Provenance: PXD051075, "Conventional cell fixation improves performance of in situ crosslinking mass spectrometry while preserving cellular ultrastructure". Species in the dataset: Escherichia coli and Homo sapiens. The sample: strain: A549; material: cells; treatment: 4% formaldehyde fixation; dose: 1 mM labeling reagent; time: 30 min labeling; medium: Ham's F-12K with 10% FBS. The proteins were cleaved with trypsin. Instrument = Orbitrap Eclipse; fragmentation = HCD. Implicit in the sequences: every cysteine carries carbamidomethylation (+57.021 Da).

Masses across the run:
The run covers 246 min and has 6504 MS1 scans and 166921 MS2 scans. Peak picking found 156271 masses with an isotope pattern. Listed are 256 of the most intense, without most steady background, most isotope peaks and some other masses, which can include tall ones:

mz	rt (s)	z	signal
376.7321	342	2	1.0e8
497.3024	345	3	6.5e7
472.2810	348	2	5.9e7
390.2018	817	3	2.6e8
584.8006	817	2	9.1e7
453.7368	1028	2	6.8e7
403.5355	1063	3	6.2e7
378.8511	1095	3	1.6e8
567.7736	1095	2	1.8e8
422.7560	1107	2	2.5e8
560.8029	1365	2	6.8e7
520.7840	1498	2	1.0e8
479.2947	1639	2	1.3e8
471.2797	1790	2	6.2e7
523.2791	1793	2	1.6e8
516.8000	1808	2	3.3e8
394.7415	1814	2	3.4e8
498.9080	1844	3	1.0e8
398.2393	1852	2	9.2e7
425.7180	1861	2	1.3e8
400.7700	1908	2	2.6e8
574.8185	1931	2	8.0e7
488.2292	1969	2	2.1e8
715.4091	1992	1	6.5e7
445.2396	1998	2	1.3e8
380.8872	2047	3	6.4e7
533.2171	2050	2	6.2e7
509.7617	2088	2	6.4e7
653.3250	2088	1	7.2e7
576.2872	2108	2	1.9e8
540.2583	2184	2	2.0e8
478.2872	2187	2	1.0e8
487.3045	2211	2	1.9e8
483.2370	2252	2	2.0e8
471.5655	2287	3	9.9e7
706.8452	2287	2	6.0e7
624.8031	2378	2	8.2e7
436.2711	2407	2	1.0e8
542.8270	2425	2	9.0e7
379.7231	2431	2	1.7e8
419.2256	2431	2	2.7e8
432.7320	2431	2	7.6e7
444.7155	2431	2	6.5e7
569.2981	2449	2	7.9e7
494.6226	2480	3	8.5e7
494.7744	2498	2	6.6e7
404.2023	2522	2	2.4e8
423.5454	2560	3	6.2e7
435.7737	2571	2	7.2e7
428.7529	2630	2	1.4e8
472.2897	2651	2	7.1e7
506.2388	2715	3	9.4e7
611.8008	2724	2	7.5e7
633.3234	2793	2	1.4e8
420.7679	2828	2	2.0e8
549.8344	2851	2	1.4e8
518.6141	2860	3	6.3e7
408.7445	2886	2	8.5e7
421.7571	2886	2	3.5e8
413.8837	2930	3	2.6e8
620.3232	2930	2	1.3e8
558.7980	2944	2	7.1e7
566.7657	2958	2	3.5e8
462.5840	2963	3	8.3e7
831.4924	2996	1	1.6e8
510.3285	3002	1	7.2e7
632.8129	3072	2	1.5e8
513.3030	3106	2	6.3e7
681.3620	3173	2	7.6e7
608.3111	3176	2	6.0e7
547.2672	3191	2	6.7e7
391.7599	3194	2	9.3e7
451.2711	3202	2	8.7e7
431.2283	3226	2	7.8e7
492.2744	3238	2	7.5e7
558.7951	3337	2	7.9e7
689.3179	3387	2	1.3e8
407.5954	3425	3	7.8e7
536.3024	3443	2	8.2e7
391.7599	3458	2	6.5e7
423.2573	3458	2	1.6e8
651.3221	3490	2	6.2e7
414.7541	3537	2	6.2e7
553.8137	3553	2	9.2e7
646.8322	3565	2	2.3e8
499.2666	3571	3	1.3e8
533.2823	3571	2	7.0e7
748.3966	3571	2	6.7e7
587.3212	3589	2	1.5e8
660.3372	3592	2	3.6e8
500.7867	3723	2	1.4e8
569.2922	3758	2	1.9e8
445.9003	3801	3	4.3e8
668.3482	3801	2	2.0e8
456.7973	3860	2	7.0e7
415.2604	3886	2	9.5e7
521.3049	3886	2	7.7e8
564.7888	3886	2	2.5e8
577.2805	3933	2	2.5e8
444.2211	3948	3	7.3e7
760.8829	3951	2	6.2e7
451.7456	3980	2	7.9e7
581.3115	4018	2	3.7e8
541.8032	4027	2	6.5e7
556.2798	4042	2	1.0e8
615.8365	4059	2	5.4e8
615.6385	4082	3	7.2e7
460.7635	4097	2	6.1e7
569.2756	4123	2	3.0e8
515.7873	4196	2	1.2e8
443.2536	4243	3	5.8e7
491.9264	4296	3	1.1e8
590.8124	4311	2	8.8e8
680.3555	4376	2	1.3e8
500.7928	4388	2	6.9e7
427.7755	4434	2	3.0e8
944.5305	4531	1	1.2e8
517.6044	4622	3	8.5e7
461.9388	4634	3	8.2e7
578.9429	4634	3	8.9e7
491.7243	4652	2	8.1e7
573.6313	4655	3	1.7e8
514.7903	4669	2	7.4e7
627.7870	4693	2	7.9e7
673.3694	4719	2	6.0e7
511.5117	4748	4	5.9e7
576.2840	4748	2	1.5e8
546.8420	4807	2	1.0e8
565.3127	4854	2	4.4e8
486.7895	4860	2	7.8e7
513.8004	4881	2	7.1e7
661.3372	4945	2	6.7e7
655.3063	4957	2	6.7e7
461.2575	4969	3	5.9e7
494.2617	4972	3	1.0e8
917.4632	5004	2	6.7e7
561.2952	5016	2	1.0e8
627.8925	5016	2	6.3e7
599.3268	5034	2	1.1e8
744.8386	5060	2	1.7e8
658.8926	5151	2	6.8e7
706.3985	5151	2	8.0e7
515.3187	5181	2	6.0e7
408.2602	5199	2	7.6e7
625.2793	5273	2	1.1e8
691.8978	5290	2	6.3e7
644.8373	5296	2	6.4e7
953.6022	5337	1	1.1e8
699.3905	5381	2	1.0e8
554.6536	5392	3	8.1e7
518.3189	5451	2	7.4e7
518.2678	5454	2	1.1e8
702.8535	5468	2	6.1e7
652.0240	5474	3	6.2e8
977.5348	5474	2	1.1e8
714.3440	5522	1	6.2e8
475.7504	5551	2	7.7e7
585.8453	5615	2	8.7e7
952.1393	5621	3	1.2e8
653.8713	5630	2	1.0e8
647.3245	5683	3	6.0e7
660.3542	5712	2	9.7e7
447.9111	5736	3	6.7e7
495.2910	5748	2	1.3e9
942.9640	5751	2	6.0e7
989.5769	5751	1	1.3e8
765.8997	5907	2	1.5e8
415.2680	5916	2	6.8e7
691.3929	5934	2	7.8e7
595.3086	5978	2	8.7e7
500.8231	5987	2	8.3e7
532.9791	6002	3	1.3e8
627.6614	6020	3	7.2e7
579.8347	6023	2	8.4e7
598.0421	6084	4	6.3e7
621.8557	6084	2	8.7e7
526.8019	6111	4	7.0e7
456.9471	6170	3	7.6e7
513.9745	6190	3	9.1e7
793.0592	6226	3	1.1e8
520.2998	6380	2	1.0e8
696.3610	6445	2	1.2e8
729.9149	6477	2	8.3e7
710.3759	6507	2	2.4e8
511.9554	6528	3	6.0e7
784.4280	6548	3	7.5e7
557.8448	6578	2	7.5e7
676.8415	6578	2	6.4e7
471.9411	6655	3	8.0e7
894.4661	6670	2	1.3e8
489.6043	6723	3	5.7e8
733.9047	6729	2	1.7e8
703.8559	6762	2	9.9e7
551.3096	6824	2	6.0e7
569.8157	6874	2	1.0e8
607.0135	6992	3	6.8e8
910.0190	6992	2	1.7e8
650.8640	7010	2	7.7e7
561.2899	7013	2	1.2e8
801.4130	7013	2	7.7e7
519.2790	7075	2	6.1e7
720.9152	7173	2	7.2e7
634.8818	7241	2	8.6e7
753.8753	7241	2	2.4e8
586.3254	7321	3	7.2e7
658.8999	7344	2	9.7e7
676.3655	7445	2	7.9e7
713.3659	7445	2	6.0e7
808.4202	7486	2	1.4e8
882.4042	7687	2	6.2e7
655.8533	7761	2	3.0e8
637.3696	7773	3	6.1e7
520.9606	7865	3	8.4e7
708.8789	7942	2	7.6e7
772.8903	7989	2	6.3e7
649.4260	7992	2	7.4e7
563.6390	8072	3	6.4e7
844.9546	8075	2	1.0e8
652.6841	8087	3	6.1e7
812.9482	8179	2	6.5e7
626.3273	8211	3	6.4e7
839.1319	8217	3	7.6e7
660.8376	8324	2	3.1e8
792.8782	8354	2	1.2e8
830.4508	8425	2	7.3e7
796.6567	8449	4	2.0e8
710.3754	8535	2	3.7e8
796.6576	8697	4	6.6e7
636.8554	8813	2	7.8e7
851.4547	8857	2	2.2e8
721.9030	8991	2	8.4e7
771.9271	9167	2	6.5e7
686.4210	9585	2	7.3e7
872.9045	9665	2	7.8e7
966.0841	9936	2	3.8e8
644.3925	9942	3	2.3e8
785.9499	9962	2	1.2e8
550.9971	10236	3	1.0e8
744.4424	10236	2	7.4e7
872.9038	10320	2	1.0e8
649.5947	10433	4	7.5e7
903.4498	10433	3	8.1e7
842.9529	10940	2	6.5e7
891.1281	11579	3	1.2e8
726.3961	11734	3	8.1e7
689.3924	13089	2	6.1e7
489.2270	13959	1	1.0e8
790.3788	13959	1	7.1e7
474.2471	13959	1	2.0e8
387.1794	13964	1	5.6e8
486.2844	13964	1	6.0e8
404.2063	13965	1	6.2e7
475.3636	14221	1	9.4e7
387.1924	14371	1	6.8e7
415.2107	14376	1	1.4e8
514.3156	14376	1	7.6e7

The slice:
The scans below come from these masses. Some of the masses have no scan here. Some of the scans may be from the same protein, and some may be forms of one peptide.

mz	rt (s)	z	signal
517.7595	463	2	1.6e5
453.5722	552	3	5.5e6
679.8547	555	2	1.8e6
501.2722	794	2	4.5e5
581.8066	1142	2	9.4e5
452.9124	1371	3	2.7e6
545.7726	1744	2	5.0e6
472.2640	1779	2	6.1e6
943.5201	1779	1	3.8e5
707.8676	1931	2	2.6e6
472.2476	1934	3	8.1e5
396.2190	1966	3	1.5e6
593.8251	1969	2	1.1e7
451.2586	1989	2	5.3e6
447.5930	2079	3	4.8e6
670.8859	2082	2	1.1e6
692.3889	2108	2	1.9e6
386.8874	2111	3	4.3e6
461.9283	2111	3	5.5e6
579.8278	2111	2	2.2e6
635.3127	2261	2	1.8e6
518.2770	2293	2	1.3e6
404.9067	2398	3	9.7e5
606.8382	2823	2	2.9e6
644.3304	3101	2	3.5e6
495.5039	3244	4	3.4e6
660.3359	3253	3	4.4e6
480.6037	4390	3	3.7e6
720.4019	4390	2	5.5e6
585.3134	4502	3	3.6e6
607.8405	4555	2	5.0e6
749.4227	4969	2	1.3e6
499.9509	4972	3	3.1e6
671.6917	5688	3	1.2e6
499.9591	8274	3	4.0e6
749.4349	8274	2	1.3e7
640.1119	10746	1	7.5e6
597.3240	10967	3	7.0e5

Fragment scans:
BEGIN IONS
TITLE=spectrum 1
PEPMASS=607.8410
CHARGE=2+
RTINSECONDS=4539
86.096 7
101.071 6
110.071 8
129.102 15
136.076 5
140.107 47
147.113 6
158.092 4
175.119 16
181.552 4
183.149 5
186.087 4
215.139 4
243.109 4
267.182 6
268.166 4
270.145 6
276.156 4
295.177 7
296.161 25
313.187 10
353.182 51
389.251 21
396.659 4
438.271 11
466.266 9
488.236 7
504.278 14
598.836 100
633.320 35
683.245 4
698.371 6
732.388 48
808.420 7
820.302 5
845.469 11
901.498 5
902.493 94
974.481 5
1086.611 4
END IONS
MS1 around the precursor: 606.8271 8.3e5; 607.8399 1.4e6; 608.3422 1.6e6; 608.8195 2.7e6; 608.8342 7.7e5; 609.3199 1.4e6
Top hit: QK[Propionyl]GLVEDTLR
Estimated confidence: fairly confident
Source protein: Plectin (PLEC, Q15149)
What each peak is:
86.096,imm(L/I)
101.071,a1
158.092,y1-NH3
175.119,y1
215.139,internal TL
295.177,b2-H2O
296.161,b2-NH3
313.187,b2
353.182,b3-NH3
389.251,y3
466.266,b4-NH3
504.278,y4
598.836,precursor-H2O++
633.320,y5
732.388,y6
808.420,b7-H2O
845.469,y7
902.493,y8
1086.611,y9

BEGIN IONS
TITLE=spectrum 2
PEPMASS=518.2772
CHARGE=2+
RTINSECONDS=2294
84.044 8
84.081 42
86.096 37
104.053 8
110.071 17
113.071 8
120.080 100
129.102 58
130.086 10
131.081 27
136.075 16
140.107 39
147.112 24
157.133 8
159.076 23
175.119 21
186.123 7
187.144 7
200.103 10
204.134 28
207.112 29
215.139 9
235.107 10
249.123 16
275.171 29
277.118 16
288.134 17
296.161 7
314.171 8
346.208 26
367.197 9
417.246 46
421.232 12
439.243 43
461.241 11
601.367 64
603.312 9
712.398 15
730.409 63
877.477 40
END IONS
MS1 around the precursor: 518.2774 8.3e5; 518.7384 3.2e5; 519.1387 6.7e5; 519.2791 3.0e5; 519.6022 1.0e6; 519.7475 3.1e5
Top hit: ASFEK[Propionyl]AAAGK
Estimated confidence: fairly confident
Source protein: Plectin (PLEC, Q15149)
What each peak is:
84.044,imm(E-H2O)
84.081,imm(K-NH3)
120.080,imm(F)
129.102,y1-H2O
130.086,y1-NH3
131.081,a2
147.112,y1
159.076,b2
186.123,y2-H2O
200.103,internal AAG
204.134,y2
207.112,internal SF-CO
235.107,internal SF
249.123,internal FE-CO
275.171,y3
277.118,internal FE
288.134,b3-H2O
296.161,internal EK[Propionyl]-H2O
314.171,internal EK[Propionyl]
346.208,y4
417.246,y5
439.243,y8++
461.241,internal FEK[Propionyl]
601.367,y6
712.398,y7-H2O
730.409,y7
877.477,y8

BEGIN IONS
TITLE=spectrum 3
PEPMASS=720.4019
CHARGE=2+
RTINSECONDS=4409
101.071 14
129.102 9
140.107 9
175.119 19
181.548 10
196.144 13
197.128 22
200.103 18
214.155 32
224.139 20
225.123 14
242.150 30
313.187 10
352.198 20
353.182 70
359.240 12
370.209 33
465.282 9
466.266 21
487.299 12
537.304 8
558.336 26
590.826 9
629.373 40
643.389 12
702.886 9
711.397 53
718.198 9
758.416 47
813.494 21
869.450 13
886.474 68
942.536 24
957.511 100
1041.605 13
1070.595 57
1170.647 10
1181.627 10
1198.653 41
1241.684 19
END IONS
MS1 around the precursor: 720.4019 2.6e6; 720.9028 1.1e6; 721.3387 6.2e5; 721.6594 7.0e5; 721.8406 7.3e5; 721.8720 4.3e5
Top hit: QLQLAQEAAQK[Propionyl]R
Estimated confidence: fairly confident
Source protein: Plectin (PLEC, Q15149)
What each peak is:
101.071,a1
175.119,y1
200.103,internal AQ
214.155,a2
224.139,b2-H2O
225.123,b2-NH3
242.150,b2
313.187,internal QK[Propionyl]
352.198,b3-H2O
353.182,b3-NH3
359.240,y2
370.209,b3
465.282,b4-H2O
466.266,b4-NH3
487.299,y3
537.304,b5-NH3
558.336,y4
590.826,y10-H2O++
629.373,y5
711.397,precursor-H2O++
758.416,y6
869.450,y7-NH3
886.474,y7
957.511,y8
1070.595,y9
1181.627,y10-NH3
1198.653,y10

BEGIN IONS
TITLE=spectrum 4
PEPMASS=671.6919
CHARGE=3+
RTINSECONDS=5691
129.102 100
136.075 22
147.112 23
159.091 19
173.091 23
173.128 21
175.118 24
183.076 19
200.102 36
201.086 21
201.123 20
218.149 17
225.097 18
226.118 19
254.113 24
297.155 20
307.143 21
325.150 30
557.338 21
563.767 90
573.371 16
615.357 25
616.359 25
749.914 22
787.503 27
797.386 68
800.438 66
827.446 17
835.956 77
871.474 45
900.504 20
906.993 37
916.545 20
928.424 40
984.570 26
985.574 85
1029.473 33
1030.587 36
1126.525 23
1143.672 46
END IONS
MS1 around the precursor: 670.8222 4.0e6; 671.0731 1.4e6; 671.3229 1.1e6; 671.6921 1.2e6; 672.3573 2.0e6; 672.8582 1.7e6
Top hit: EAAAATQK[Propionyl]RQELEAELAK
Estimated confidence: doubtful
Source protein: Plectin (PLEC, Q15149), if the peptide is right
What each peak is:
129.102,y1-H2O
147.112,y1
173.091,a2
183.076,b2-H2O
201.086,b2
201.123,y2-NH3
218.149,y2
254.113,b3-H2O
325.150,b4-H2O
749.914,y12++
800.438,y13++
827.446,y14-NH3++
835.956,y14++
871.474,y15++
906.993,y16++

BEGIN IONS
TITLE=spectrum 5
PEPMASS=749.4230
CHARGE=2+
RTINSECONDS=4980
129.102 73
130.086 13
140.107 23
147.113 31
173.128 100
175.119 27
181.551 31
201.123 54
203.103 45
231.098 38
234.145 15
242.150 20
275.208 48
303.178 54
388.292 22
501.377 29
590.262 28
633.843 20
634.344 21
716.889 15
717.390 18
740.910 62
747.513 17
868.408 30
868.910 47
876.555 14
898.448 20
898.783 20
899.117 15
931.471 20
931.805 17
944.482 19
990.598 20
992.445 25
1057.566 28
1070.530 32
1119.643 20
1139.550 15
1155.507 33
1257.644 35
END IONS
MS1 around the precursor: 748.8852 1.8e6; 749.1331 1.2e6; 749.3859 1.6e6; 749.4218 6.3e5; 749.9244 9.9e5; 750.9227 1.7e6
Top hit: unidentified

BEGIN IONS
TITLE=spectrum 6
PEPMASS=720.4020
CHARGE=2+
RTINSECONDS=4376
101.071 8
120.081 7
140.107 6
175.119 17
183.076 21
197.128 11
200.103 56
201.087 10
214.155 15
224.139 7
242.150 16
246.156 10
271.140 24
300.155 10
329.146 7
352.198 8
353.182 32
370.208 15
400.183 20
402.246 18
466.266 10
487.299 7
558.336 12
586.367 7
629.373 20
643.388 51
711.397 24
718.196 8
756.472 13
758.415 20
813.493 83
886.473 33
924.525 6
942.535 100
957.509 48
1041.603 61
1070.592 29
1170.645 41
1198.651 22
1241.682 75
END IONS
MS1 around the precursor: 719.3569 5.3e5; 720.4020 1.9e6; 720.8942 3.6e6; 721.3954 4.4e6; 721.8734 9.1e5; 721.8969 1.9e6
The same precursor as scan 3. Recurring here: that scan's y3, y4, y5, y6, y7, y8, y9 and y10.
Top hit: QLQLAQEAAQK[Propionyl]R
Estimated confidence: fairly confident
Source protein: Plectin (PLEC, Q15149)
What each peak is:
101.071,a1
175.119,y1
214.155,a2
224.139,b2-H2O
242.150,b2
271.140,internal AAQ
329.146,internal AQE
352.198,b3-H2O
353.182,b3-NH3
370.208,b3
400.183,internal AQEA
466.266,b4-NH3
487.299,y3
558.336,y4
629.373,y5
711.397,precursor-H2O++
758.415,y6
886.473,y7
957.509,y8
1070.592,y9
1198.651,y10

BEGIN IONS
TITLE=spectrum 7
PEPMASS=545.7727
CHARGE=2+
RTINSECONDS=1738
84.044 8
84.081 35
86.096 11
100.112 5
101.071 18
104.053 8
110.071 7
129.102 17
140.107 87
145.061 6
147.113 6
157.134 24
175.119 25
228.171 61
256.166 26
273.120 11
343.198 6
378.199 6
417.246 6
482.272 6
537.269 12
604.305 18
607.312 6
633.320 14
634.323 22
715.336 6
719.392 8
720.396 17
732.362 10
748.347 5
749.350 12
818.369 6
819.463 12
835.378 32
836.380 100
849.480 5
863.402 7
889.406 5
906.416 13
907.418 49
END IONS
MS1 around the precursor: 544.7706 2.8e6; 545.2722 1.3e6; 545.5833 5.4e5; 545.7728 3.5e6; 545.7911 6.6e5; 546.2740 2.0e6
Top hit: K[Propionyl]ASDSELER
Estimated confidence: fairly confident
Source protein: Plectin (PLEC, Q15149)
What each peak is:
84.044,imm(E-H2O)
86.096,imm(L/I)
157.134,a1
175.119,y1
228.171,a2
256.166,b2
343.198,b3
417.246,y3
633.320,y5
748.347,y6
835.378,y7
906.416,y8

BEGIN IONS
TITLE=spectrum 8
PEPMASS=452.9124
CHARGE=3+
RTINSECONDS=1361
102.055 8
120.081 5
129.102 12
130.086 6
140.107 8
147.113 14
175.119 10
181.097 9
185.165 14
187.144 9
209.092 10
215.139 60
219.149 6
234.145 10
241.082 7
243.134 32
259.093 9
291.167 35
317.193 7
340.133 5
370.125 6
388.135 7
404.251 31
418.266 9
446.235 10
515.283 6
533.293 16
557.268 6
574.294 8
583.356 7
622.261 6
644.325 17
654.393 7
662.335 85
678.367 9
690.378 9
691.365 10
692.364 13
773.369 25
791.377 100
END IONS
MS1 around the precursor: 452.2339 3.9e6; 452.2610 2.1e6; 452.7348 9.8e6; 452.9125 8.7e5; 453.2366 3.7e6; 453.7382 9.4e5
Top hit: LRK[Propionyl]EAEQEAAR
Estimated confidence: doubtful
Source protein: Plectin (PLEC, Q15149), if the peptide is right
What each peak is:
102.055,imm(E)
175.119,y1
219.149,b3-NH3++
317.193,y3
446.235,y4
557.268,y5-NH3
574.294,y5
583.356,b4
654.393,b5

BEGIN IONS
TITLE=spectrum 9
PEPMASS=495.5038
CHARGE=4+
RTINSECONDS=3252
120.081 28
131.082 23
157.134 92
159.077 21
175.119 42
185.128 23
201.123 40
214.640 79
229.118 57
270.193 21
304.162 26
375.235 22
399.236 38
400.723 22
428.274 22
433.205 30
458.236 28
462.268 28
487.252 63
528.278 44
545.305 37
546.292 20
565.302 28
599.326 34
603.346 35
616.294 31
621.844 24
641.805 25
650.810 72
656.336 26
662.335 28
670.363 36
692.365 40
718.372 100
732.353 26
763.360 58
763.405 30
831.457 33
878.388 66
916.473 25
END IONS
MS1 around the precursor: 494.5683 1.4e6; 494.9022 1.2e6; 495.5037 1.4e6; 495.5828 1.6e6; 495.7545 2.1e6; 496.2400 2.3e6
Top hit: RLEEQAAQHK[Propionyl]ADIEER
Estimated confidence: fairly confident
Source protein: Plectin (PLEC, Q15149)
What each peak is:
175.119,y1
270.193,b2
304.162,y2
399.236,b3
433.205,y3
528.278,b4
546.292,y4
656.336,b5
662.335,y11++
732.353,y6
916.473,y7

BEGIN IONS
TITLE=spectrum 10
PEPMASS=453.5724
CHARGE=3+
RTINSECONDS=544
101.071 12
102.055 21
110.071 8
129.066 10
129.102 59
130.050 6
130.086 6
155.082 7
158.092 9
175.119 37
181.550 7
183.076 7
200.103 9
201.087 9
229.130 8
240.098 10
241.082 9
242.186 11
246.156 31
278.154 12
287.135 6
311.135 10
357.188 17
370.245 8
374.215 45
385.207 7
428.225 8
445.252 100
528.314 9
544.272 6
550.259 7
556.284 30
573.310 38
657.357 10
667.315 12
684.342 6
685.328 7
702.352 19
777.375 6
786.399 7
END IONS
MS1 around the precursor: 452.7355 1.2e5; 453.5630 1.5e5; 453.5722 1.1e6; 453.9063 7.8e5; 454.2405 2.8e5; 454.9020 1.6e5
Top hit: LKQSAEEQAQAR
Estimated confidence: fairly confident
Source protein: Plectin (PLEC, Q15149)
What each peak is:
101.071,imm(Q)
102.055,imm(E)
158.092,y1-NH3
175.119,y1
183.076,internal AE-H2O
200.103,internal QA
201.087,internal AE
229.130,y2-NH3
242.186,b2
246.156,y2
287.135,internal QSA
357.188,y3-NH3
370.245,b3
374.215,y3
428.225,y4-NH3
445.252,y4
528.314,b5
550.259,y10-H2O++
556.284,y5-NH3
573.310,y5
657.357,b6
684.342,y6-H2O
685.328,y6-NH3
702.352,y6
786.399,b7

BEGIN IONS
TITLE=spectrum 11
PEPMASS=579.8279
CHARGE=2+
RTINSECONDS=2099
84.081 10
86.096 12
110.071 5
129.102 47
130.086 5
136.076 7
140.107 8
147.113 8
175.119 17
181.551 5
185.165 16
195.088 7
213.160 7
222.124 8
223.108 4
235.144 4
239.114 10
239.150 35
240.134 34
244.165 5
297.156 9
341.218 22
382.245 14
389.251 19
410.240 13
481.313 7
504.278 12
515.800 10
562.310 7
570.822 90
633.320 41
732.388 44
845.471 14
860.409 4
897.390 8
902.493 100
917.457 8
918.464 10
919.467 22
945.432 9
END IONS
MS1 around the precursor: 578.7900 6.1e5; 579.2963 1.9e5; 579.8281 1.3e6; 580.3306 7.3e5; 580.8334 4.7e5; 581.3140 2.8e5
Compared with scan 1, this peptide measures about 56.03 Da lighter. The peaks in common include scan 1's y1, y3, y4, y5, y6, y7 and y8.
Top hit: QKGLVEDTLR
Estimated confidence: confident
Source protein: Plectin (PLEC, Q15149)
What each peak is:
84.081,imm(K-NH3)
86.096,imm(L/I)
175.119,y1
185.165,internal LV-CO
213.160,internal LV
239.150,b2-H2O
240.134,b2-NH3
297.156,b3-NH3
389.251,y3
410.240,b4-NH3
504.278,y4
515.800,y9++
570.822,precursor-H2O++
633.320,y5
732.388,y6
845.471,y7
902.493,y8

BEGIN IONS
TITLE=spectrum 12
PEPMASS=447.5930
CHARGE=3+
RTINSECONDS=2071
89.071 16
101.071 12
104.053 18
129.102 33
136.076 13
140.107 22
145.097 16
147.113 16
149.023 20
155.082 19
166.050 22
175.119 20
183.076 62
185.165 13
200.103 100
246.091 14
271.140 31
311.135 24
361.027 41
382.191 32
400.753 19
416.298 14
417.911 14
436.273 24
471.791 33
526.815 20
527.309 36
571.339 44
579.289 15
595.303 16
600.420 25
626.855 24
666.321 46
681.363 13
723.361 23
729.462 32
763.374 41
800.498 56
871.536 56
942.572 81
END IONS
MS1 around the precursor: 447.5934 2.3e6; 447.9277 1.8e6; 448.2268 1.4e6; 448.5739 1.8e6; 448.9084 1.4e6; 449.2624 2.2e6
Top hit: AQAQAAAEK[Propionyl]LRK
Estimated confidence: fairly confident
Source protein: Plectin (PLEC, Q15149)
What each peak is:
101.071,imm(Q)
129.102,y1-H2O
147.113,y1
183.076,b2-NH3
200.103,b2
271.140,b3
400.753,y6++
416.298,y3
436.273,y7++
471.791,y8++
526.815,y9-H2O++
527.309,y9-NH3++
571.339,y10++
600.420,y4
626.855,y11-NH3++
729.462,y5
800.498,y6
871.536,y7
942.572,y8

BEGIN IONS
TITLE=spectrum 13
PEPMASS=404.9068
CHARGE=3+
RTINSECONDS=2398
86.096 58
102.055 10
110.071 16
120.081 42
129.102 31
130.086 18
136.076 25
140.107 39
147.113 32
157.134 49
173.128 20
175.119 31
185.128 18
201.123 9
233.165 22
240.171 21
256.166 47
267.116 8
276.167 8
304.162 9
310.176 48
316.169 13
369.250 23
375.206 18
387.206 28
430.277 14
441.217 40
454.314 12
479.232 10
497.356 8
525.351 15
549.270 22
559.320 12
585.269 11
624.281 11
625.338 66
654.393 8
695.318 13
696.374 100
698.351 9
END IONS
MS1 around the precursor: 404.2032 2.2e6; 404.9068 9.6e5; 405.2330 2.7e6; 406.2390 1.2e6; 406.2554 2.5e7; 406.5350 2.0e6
Top hit: LRALAEEAK[Propionyl]R
Estimated confidence: leaning
Source protein: Plectin (PLEC, Q15149), if the peptide is right
What each peak is:
86.096,imm(L/I)
102.055,imm(E)
175.119,y1
430.277,y3
454.314,b4
497.356,a5
525.351,b5
559.320,y4
654.393,b6

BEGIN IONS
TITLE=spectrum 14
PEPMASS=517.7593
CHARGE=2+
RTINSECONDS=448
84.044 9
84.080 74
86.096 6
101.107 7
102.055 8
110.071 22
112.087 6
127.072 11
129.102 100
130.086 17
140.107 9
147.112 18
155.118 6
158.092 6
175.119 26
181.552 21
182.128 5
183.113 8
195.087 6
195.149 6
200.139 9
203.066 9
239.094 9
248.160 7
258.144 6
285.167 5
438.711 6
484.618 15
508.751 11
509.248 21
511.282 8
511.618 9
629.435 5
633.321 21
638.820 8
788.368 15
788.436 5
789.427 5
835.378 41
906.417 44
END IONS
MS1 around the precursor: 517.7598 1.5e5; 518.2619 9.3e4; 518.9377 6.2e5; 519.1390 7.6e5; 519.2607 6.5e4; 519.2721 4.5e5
Against scan 7, this peptide measures about 56.03 Da lighter. The peaks in common include that scan's y1, y5, y7 and y8. Moved by the same mass: that scan's b2 to 200.139.
Top hit: KASDSELER
Estimated confidence: confident
Source protein: Plectin (PLEC, Q15149)
What each peak is:
84.044,imm(E-H2O)
84.080,imm(K-NH3)
86.096,imm(L/I)
101.107,a1
102.055,imm(E)
112.087,imm(R-NH3)
158.092,y1-NH3
175.119,y1
182.128,b2-H2O
183.113,b2-NH3
200.139,b2
508.751,precursor-H2O++
509.248,precursor-NH3++
633.321,y5
835.378,y7
906.417,y8

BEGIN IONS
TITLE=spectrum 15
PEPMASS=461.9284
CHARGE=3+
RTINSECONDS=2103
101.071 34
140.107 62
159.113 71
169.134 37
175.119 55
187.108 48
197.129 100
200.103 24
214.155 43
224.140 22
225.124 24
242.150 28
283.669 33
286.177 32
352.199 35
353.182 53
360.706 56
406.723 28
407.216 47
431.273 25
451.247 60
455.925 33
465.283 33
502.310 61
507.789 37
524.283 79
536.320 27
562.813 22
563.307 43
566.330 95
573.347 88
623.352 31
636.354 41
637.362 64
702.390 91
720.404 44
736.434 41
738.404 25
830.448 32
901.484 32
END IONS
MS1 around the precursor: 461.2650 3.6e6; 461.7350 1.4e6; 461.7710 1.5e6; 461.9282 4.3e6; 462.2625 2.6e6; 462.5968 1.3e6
Against scan 3, the neutral mass is about 56.03 Da lighter. Shared peaks include that scan's b2 and y1. Shifted by that mass: scan 3's y3 to 431.273, y4 to 502.310, y5 to 573.347, y6 to 702.390, y7 to 830.448.
Top hit: QLQLAQEAAQKR
Estimated confidence: confident
Source protein: Plectin (PLEC, Q15149)
What each peak is:
101.071,a1
175.119,y1
200.103,internal AQ
214.155,a2
224.140,b2-H2O
225.124,b2-NH3
242.150,b2
352.199,b3-H2O
353.182,b3-NH3
406.723,y7-H2O++
407.216,y7-NH3++
431.273,y3
451.247,y8++
455.925,precursor-H2O+++
465.283,b4-H2O
502.310,y4
507.789,y9++
536.320,b5-H2O
562.813,y10-H2O++
563.307,y10-NH3++
573.347,y5
702.390,y6
830.448,y7
901.484,y8

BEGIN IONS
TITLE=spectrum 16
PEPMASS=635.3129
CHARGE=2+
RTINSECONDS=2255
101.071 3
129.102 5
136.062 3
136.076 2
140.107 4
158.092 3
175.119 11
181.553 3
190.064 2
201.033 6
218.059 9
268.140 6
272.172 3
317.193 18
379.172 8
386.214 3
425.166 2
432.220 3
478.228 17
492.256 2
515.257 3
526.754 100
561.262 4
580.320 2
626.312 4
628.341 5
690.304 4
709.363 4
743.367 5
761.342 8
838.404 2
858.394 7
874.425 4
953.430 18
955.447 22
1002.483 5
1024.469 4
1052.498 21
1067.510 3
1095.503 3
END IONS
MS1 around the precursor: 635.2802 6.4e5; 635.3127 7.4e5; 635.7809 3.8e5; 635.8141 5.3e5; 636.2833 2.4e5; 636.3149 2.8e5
Top hit: [Gln->pyro-Glu]-QRQLAEEDAAR
Estimated confidence: confident
Source protein: Plectin (PLEC, Q15149)
What each peak is:
101.071,imm(Q)
158.092,y1-NH3
175.119,y1
268.140,b2
317.193,y3
379.172,b3-NH3
432.220,y4
492.256,b4-NH3
561.262,y5
580.320,b5
626.312,precursor-H2O++
690.304,y6
709.363,b6
761.342,y7
838.404,b7
874.425,y8
953.430,b8
1002.483,y9
1024.469,b9
1067.510,a10
1095.503,b10

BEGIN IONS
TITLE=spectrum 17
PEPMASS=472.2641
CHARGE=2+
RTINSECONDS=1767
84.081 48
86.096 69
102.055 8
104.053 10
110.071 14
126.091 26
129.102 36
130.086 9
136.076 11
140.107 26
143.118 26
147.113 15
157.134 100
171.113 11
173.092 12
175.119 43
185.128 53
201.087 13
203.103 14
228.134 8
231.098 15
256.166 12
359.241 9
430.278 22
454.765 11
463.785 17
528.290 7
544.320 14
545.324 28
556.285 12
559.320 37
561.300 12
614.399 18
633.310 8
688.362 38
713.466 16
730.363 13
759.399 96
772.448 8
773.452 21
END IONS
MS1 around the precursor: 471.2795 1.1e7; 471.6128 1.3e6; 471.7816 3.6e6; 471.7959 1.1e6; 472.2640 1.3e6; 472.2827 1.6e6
Top hit: ALAEEAK[Propionyl]R
Estimated confidence: fairly confident
Source protein: Plectin (PLEC, Q15149)
What each peak is:
86.096,imm(L/I)
102.055,imm(E)
157.134,a2
173.092,internal AE-CO
175.119,y1
185.128,b2
201.087,internal AE
256.166,b3
359.241,y2
430.278,y3
559.320,y4
688.362,y5
759.399,y6

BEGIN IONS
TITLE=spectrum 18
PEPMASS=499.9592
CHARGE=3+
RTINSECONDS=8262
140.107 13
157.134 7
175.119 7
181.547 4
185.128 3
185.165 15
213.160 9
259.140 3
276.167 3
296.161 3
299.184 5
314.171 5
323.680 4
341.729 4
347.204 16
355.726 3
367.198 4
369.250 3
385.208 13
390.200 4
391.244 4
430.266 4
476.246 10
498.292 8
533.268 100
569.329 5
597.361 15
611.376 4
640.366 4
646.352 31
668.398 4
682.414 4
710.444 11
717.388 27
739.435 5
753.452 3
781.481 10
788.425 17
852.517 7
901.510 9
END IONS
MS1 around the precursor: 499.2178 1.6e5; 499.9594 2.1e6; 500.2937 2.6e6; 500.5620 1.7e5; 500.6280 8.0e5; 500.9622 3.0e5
Top hit: VLAEK[Propionyl]LAAIGEATR
Estimated confidence: fairly confident
Source protein: Plectin (PLEC, Q15149)
What each peak is:
157.134,internal LA-CO
175.119,y1
185.128,internal LA
185.165,a2
213.160,b2
259.140,y2-NH3
276.167,y2
296.161,internal EK[Propionyl]-H2O
299.184,b5++
314.171,internal EK[Propionyl]
323.680,y6++
347.204,y3
355.726,b6++
367.198,internal AEK[Propionyl]-H2O
369.250,internal K[Propionyl]LA
385.208,internal AEK[Propionyl]
391.244,b7++
476.246,y4
498.292,internal LAEK[Propionyl]
533.268,y5
597.361,b5
646.352,y6
710.444,b6
717.388,y7
781.481,b7
788.425,y8
852.517,b8
901.510,y9

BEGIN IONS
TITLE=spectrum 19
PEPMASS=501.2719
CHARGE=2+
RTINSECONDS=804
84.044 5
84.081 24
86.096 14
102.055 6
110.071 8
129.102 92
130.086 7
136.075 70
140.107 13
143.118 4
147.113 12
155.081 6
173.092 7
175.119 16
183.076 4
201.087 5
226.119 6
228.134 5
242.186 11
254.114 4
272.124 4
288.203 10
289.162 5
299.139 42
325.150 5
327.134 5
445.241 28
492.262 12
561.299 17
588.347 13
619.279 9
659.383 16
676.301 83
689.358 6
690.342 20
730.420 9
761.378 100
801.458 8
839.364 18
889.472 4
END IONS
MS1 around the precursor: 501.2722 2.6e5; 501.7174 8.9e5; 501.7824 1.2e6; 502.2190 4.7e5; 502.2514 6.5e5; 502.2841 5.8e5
Top hit: EAAAATQK[Propionyl]R
Estimated confidence: tentative
Source protein: Plectin (PLEC, Q15149), if the peptide is right
What each peak is:
84.044,imm(E-H2O)
102.055,a1
173.092,a2
175.119,y1
183.076,b2-H2O
201.087,b2
254.114,b3-H2O
272.124,b3
325.150,b4-H2O
492.262,precursor-H2O++
588.347,y4
659.383,y5
730.420,y6
801.458,y7

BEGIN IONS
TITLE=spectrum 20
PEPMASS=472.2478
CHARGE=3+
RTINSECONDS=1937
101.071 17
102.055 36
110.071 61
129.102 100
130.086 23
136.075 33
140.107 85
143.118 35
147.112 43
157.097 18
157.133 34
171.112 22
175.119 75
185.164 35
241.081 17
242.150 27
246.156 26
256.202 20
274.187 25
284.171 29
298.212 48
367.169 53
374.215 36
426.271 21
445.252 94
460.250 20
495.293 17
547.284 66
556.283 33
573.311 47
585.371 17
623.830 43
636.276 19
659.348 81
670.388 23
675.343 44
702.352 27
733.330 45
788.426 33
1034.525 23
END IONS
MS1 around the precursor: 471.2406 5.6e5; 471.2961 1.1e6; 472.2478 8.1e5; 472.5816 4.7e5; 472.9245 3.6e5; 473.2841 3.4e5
Compared with scan 10, the neutral mass is about 56.03 Da heavier. Shared peaks include that scan's y1, y2, y3, y4, y5 and y6. Moved by the same mass: scan 10's b2 to 298.212, b3 to 426.271.
Top hit: LK[Propionyl]QSAEEQAQAR
Estimated confidence: fairly confident
Source protein: Plectin (PLEC, Q15149)
What each peak is:
101.071,imm(Q)
102.055,imm(E)
175.119,y1
246.156,y2
298.212,b2
374.215,y3
426.271,b3
445.252,y4
495.293,b4-H2O
556.283,y5-NH3
573.311,y5
702.352,y6

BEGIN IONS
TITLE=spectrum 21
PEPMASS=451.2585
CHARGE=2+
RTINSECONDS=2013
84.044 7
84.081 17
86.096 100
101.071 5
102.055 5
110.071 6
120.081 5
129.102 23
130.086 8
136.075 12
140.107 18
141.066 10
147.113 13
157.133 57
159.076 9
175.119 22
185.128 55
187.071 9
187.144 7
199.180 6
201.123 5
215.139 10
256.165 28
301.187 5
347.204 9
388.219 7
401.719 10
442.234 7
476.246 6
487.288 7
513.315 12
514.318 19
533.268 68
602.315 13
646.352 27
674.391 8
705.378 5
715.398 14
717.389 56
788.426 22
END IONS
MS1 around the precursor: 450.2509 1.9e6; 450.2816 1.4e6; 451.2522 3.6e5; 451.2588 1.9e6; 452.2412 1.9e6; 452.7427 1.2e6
Against scan 18, the neutral mass is about 596.35 Da lighter. The peaks in common include that scan's y1, y3, y4, y5, y6, y7 and y8. Shifted by that mass: that scan's b7 to 185.128 (b2 here), b8 to 256.165 (b3 here).
Top hit: LAAIGEATR
Estimated confidence: confident
Source protein: Plectin (PLEC, Q15149)
What each peak is:
84.044,imm(E-H2O)
86.096,imm(L/I)
102.055,imm(E)
157.133,a2
159.076,internal GE-CO
175.119,y1
185.128,b2
187.071,internal GE
256.165,b3
347.204,y3
476.246,y4
533.268,y5
646.352,y6
717.389,y7
788.426,y8

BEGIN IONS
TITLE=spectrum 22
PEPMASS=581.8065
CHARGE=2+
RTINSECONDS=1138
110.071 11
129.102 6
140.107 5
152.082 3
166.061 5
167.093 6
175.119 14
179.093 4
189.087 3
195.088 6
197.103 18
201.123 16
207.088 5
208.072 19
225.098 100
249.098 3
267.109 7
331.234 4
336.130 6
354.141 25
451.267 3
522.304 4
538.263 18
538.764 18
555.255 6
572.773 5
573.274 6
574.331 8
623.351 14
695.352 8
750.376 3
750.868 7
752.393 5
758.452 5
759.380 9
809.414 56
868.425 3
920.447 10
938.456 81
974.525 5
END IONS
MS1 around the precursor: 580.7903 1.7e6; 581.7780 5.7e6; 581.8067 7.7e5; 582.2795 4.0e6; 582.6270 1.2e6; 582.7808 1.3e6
Top hit: STSEK[Propionyl]SK[Propionyl]QR
Estimated confidence: tentative
Source protein: Plectin (PLEC, Q15149), if the peptide is right
What each peak is:
175.119,y1
189.087,b2
574.331,y4
758.452,y5
974.525,y7

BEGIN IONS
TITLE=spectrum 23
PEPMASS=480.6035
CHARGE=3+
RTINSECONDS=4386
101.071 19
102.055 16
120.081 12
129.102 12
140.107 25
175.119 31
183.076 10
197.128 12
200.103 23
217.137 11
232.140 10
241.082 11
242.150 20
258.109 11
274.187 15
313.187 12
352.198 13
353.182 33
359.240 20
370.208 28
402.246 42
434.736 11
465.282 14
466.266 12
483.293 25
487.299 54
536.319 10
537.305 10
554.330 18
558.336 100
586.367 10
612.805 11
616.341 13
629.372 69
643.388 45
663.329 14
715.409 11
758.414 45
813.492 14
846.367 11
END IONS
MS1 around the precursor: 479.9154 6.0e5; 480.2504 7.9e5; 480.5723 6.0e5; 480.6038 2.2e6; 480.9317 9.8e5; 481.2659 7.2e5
Same neutral mass as scan 3, in a different charge state and at about the same time. The peaks in common include scan 3's b2, b3, y1, y2, y3, y4, y5 and y6.
Top hit: QLQLAQEAAQK[Propionyl]R
Estimated confidence: fairly confident
Source protein: Plectin (PLEC, Q15149)
What each peak is:
101.071,a1
102.055,imm(E)
175.119,y1
200.103,internal AQ
242.150,b2
258.109,internal QE
313.187,internal QK[Propionyl]
352.198,b3-H2O
353.182,b3-NH3
359.240,y2
370.208,b3
434.736,y7-H2O++
465.282,b4-H2O
466.266,b4-NH3
483.293,b4
487.299,y3
536.319,b5-H2O
537.305,b5-NH3
554.330,b5
558.336,y4
629.372,y5
758.414,y6

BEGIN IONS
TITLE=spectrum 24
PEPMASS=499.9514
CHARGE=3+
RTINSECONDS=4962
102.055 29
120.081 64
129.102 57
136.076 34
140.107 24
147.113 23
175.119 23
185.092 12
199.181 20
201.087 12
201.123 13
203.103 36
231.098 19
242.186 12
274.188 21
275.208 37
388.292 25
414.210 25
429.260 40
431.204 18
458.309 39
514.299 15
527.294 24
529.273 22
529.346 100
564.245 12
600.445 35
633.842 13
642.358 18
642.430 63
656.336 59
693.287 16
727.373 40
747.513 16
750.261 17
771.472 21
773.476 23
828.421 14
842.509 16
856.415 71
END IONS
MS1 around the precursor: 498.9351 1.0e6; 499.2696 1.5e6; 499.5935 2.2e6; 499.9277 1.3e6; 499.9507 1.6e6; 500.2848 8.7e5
Top hit: RQELEAELAK[Propionyl]VR
Estimated confidence: fairly confident
Source protein: Plectin (PLEC, Q15149)
What each peak is:
102.055,imm(E)
175.119,y1
201.087,internal EA
274.188,y2
414.210,b3
458.309,y3
527.294,b4
529.346,y4
642.430,y5
656.336,b5
727.373,b6
771.472,y6
828.421,a7
842.509,y7
856.415,b7

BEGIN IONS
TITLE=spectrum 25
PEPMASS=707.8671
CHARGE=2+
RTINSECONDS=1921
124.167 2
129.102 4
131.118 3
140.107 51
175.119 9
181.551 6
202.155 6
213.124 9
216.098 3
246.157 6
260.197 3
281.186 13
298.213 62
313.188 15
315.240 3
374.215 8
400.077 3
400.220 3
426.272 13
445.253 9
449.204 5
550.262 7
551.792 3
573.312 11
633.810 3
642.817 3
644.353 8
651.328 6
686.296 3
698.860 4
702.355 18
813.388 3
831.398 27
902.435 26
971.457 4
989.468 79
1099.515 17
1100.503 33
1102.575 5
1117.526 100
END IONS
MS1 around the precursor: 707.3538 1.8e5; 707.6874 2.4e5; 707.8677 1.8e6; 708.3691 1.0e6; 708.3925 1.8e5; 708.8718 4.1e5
Same neutral mass as scan 20, in a different charge state and at about the same time. Shared peaks include scan 20's b2, b3, y1, y2, y3, y4, y5 and y6.
Top hit: LK[Propionyl]QSAEEQAQAR
Estimated confidence: fairly confident
Source protein: Plectin (PLEC, Q15149)
What each peak is:
175.119,y1
216.098,internal QS
246.157,y2
281.186,b2-NH3
298.213,b2
313.188,internal K[Propionyl]Q
374.215,y3
400.220,internal K[Propionyl]QS
426.272,b3
445.253,y4
550.262,y10-H2O++
573.312,y5
642.817,y11-NH3++
651.328,y11++
698.860,precursor-H2O++
702.355,y6
813.388,y7-H2O
831.398,y7
902.435,y8
971.457,y9-H2O
989.468,y9
1099.515,y10-H2O
1100.503,y10-NH3
1117.526,y10

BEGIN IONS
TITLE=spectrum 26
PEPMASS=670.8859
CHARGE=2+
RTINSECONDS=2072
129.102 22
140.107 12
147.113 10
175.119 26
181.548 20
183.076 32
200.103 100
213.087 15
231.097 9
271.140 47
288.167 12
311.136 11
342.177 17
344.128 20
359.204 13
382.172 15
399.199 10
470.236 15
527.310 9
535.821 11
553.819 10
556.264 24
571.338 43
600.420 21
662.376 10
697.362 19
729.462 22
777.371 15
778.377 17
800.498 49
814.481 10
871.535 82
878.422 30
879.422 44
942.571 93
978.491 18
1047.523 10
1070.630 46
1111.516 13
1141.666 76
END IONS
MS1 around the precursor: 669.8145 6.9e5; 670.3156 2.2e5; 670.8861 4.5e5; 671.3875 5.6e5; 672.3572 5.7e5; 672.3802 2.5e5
The same neutral mass as scan 12, in a different charge state and at about the same time. Shared peaks include that scan's b3, y1, y4, y5, y6, y7, y8 and y10++.
Top hit: AQAQAAAEK[Propionyl]LRK
Estimated confidence: fairly confident
Source protein: Plectin (PLEC, Q15149)
What each peak is:
129.102,y1-H2O
147.113,y1
183.076,b2-NH3
200.103,b2
271.140,b3
342.177,internal AQAA
382.172,b4-NH3
399.199,b4
470.236,b5
527.310,y9-NH3++
535.821,y9++
571.338,y10++
600.420,y4
662.376,precursor-NH3++
729.462,y5
800.498,y6
871.535,y7
942.571,y8
1070.630,y9
1141.666,y10

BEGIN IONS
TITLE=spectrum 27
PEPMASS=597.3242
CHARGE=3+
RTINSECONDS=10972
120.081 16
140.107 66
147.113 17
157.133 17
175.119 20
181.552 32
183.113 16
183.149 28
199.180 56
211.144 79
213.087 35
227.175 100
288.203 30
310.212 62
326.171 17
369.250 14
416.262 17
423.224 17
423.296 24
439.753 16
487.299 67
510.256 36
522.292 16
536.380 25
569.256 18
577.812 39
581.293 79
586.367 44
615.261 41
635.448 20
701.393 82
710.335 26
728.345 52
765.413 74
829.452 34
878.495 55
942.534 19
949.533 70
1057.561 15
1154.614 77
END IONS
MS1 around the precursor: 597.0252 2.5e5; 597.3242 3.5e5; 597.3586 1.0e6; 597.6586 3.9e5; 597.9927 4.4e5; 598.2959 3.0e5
Top hit: QVEEEILALK[Propionyl]ASFEK
Estimated confidence: fairly confident
Source protein: Plectin (PLEC, Q15149)
What each peak is:
120.081,imm(F)
147.113,y1
369.250,internal ALK[Propionyl]
423.224,y3
439.753,y7++
510.256,y4
581.293,y5
615.261,b5
710.335,b6-H2O
728.345,b6
765.413,y6
878.495,y7
949.533,y8

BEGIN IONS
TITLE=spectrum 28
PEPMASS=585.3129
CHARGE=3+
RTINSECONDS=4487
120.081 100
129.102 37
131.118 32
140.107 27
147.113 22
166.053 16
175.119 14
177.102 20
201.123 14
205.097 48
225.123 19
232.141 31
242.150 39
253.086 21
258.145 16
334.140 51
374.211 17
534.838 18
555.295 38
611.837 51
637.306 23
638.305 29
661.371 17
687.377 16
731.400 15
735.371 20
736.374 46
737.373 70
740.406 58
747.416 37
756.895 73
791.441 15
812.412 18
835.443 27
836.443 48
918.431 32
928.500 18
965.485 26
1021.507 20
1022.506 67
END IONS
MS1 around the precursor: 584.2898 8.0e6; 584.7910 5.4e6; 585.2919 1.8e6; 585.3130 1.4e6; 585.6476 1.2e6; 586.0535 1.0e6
Top hit: LQAEEK[Propionyl]AHAFAVQQK
Estimated confidence: tentative
Source protein: Plectin (PLEC, Q15149), if the peptide is right
What each peak is:
120.081,imm(F)
129.102,y1-H2O
147.113,y1
225.123,b2-NH3
242.150,b2
258.145,y2-NH3
756.895,y13++
791.441,y7
812.412,y14-NH3++
928.500,y8

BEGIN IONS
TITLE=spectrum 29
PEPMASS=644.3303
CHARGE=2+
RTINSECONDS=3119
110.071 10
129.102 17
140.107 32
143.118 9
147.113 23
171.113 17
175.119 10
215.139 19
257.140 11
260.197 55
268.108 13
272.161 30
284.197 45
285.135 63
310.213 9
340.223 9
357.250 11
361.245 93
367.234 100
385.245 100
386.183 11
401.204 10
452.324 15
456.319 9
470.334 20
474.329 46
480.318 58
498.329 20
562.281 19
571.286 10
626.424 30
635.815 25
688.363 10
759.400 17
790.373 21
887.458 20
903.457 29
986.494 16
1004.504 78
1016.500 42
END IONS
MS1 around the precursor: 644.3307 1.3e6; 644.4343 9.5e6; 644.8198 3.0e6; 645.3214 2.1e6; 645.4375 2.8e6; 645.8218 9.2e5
Top hit: SK[Propionyl]EQAELEAAR
Estimated confidence: doubtful
Source protein: Plectin (PLEC, Q15149), if the peptide is right
What each peak is:
175.119,y1
272.161,b2
401.204,b3
635.815,precursor-NH3++
688.363,y6
759.400,y7
887.458,y8
1016.500,y9

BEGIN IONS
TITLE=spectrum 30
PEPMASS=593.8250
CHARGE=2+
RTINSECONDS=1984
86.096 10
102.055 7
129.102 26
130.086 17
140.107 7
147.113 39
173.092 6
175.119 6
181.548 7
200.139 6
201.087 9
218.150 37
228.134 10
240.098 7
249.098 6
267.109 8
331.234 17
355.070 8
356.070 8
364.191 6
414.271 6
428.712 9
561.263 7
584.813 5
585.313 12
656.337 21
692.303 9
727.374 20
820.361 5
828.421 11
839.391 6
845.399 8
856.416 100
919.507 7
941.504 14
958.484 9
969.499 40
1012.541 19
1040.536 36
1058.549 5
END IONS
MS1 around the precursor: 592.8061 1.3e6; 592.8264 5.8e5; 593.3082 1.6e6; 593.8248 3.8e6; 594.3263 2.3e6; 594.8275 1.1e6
Relative to scan 24, this peptide measures about 311.20 Da lighter. Shared peaks include that scan's b5, b6 and b7. Moved by the same mass: scan 24's y3 to 147.113 (y1 here), y4 to 218.150 (y2 here), y5 to 331.234 (y3 here).
Top hit: RQELEAELAK
Estimated confidence: confident
Source protein: Plectin (PLEC, Q15149)
What each peak is:
86.096,imm(L/I)
102.055,imm(E)
129.102,y1-H2O
130.086,y1-NH3
147.113,y1
173.092,internal EA-CO
200.139,y2-H2O
201.087,internal EA
218.150,y2
331.234,y3
364.191,b6++
428.712,b7++
585.313,precursor-NH3++
656.337,b5
727.374,b6
828.421,a7
839.391,b7-NH3
856.416,b7
941.504,a8
969.499,b8
1012.541,y9-H2O
1040.536,b9

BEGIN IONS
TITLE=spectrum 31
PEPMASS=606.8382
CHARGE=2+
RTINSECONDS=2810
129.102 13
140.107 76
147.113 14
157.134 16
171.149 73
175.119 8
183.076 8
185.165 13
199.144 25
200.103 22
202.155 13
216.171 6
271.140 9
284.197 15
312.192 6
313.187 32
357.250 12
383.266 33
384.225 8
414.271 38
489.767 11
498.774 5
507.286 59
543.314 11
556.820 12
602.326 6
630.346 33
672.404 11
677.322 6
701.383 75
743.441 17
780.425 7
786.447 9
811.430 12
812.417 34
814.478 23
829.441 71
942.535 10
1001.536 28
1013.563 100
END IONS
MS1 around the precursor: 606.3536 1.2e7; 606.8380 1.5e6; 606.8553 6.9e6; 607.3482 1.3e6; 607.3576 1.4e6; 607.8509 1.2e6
Relative to scan 12, the neutral mass is about 128.10 Da lighter. Shared peaks include that scan's b2 and b3. Moved by the same mass, divided by the ion's charge: that scan's y6 to 672.404 (y5 here), y7 to 743.441 (y6 here), y8 to 814.478 (y7 here), y10++ to 507.286 (y9++ here).
Top hit: AQAQAAAEK[Propionyl]LR
Estimated confidence: leaning
Source protein: Plectin (PLEC, Q15149), if the peptide is right
What each peak is:
175.119,y1
183.076,b2-NH3
200.103,b2
271.140,b3
498.774,y9-NH3++
507.286,y9++
672.404,y5
743.441,y6
814.478,y7
942.535,y8

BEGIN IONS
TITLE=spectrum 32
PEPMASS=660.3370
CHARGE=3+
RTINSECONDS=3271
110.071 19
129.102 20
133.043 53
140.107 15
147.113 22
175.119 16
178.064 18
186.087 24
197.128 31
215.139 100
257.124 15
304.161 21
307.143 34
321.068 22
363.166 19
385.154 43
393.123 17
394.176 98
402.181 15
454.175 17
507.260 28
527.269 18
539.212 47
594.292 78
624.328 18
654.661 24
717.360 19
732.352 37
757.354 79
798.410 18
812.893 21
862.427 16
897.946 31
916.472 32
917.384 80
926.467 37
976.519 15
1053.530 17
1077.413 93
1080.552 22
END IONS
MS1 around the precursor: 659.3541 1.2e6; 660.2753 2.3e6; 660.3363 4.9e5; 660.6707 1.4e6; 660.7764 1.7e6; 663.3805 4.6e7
Top hit: RLEEQAAQHK[Propionyl]ADIEER
Estimated confidence: tentative
Source protein: Plectin (PLEC, Q15149), if the peptide is right
What each peak is:
110.071,imm(H)
175.119,y1
304.161,y2
527.269,y8++
624.328,b10++
654.661,precursor-NH3+++
717.360,b12++
732.352,y6
798.410,b7
916.472,y7
926.467,b8
1053.530,y8

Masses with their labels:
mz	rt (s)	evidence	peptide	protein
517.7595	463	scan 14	KASDSELER	PLEC
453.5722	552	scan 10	LKQSAEEQAQAR	PLEC
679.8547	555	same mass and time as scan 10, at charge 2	LKQSAEEQAQAR	PLEC
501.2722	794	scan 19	EAAAATQK[Propionyl]R (only a guess)	PLEC, if the peptide is right
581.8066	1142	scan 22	STSEK[Propionyl]SK[Propionyl]QR (only a guess)	PLEC, if the peptide is right
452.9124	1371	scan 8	LRK[Propionyl]EAEQEAAR (only a guess)	PLEC, if the peptide is right
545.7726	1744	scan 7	K[Propionyl]ASDSELER	PLEC
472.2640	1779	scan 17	ALAEEAK[Propionyl]R	PLEC
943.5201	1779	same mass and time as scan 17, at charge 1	ALAEEAK[Propionyl]R	PLEC
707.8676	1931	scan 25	LK[Propionyl]QSAEEQAQAR	PLEC
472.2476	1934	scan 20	LK[Propionyl]QSAEEQAQAR	PLEC
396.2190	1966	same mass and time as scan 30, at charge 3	RQELEAELAK	PLEC
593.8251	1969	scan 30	RQELEAELAK	PLEC
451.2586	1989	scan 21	LAAIGEATR	PLEC
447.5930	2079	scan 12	AQAQAAAEK[Propionyl]LRK	PLEC
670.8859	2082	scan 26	AQAQAAAEK[Propionyl]LRK	PLEC
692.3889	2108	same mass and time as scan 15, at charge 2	QLQLAQEAAQKR	PLEC
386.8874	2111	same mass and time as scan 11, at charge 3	QKGLVEDTLR	PLEC
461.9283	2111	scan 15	QLQLAQEAAQKR	PLEC
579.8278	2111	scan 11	QKGLVEDTLR	PLEC
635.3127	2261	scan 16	[Gln->pyro-Glu]-QRQLAEEDAAR	PLEC
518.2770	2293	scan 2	ASFEK[Propionyl]AAAGK	PLEC
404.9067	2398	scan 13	LRALAEEAK[Propionyl]R (uncertain)	PLEC, if the peptide is right
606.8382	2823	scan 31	AQAQAAAEK[Propionyl]LR (uncertain)	PLEC, if the peptide is right
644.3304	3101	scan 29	SK[Propionyl]EQAELEAAR (only a guess)	PLEC, if the peptide is right
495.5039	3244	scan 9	RLEEQAAQHK[Propionyl]ADIEER	PLEC
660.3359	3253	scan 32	RLEEQAAQHK[Propionyl]ADIEER (only a guess)	PLEC, if the peptide is right
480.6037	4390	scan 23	QLQLAQEAAQK[Propionyl]R	PLEC
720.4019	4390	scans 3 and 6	QLQLAQEAAQK[Propionyl]R	PLEC
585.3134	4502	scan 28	LQAEEK[Propionyl]AHAFAVQQK (only a guess)	PLEC, if the peptide is right
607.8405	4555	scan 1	QK[Propionyl]GLVEDTLR	PLEC
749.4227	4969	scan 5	not assigned	-
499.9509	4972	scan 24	RQELEAELAK[Propionyl]VR	PLEC
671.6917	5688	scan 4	EAAAATQK[Propionyl]RQELEAELAK (only a guess)	PLEC, if the peptide is right
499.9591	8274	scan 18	VLAEK[Propionyl]LAAIGEATR	PLEC
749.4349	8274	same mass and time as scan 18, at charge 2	VLAEK[Propionyl]LAAIGEATR	PLEC
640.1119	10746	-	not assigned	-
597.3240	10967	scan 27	QVEEEILALK[Propionyl]ASFEK	PLEC

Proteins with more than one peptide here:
- Scans 1, 2, 3, 6, 7, 9, 10, 11, 12, 14, 15, 16, 17, 18, 20, 21, 23, 24, 25, 26, 27 and 30: 14 peptides of Plectin (PLEC, Q15149). These scans cover residues 1887-1898, 1945-1963, 1971-1984, 2016-2031, 2037-2055, 2059-2078, 2172-2183 and 2254-2277 of its 4684 residues. Scans 4, 8, 13, 19, 22, 28, 29, 31 and 32 may belong here too.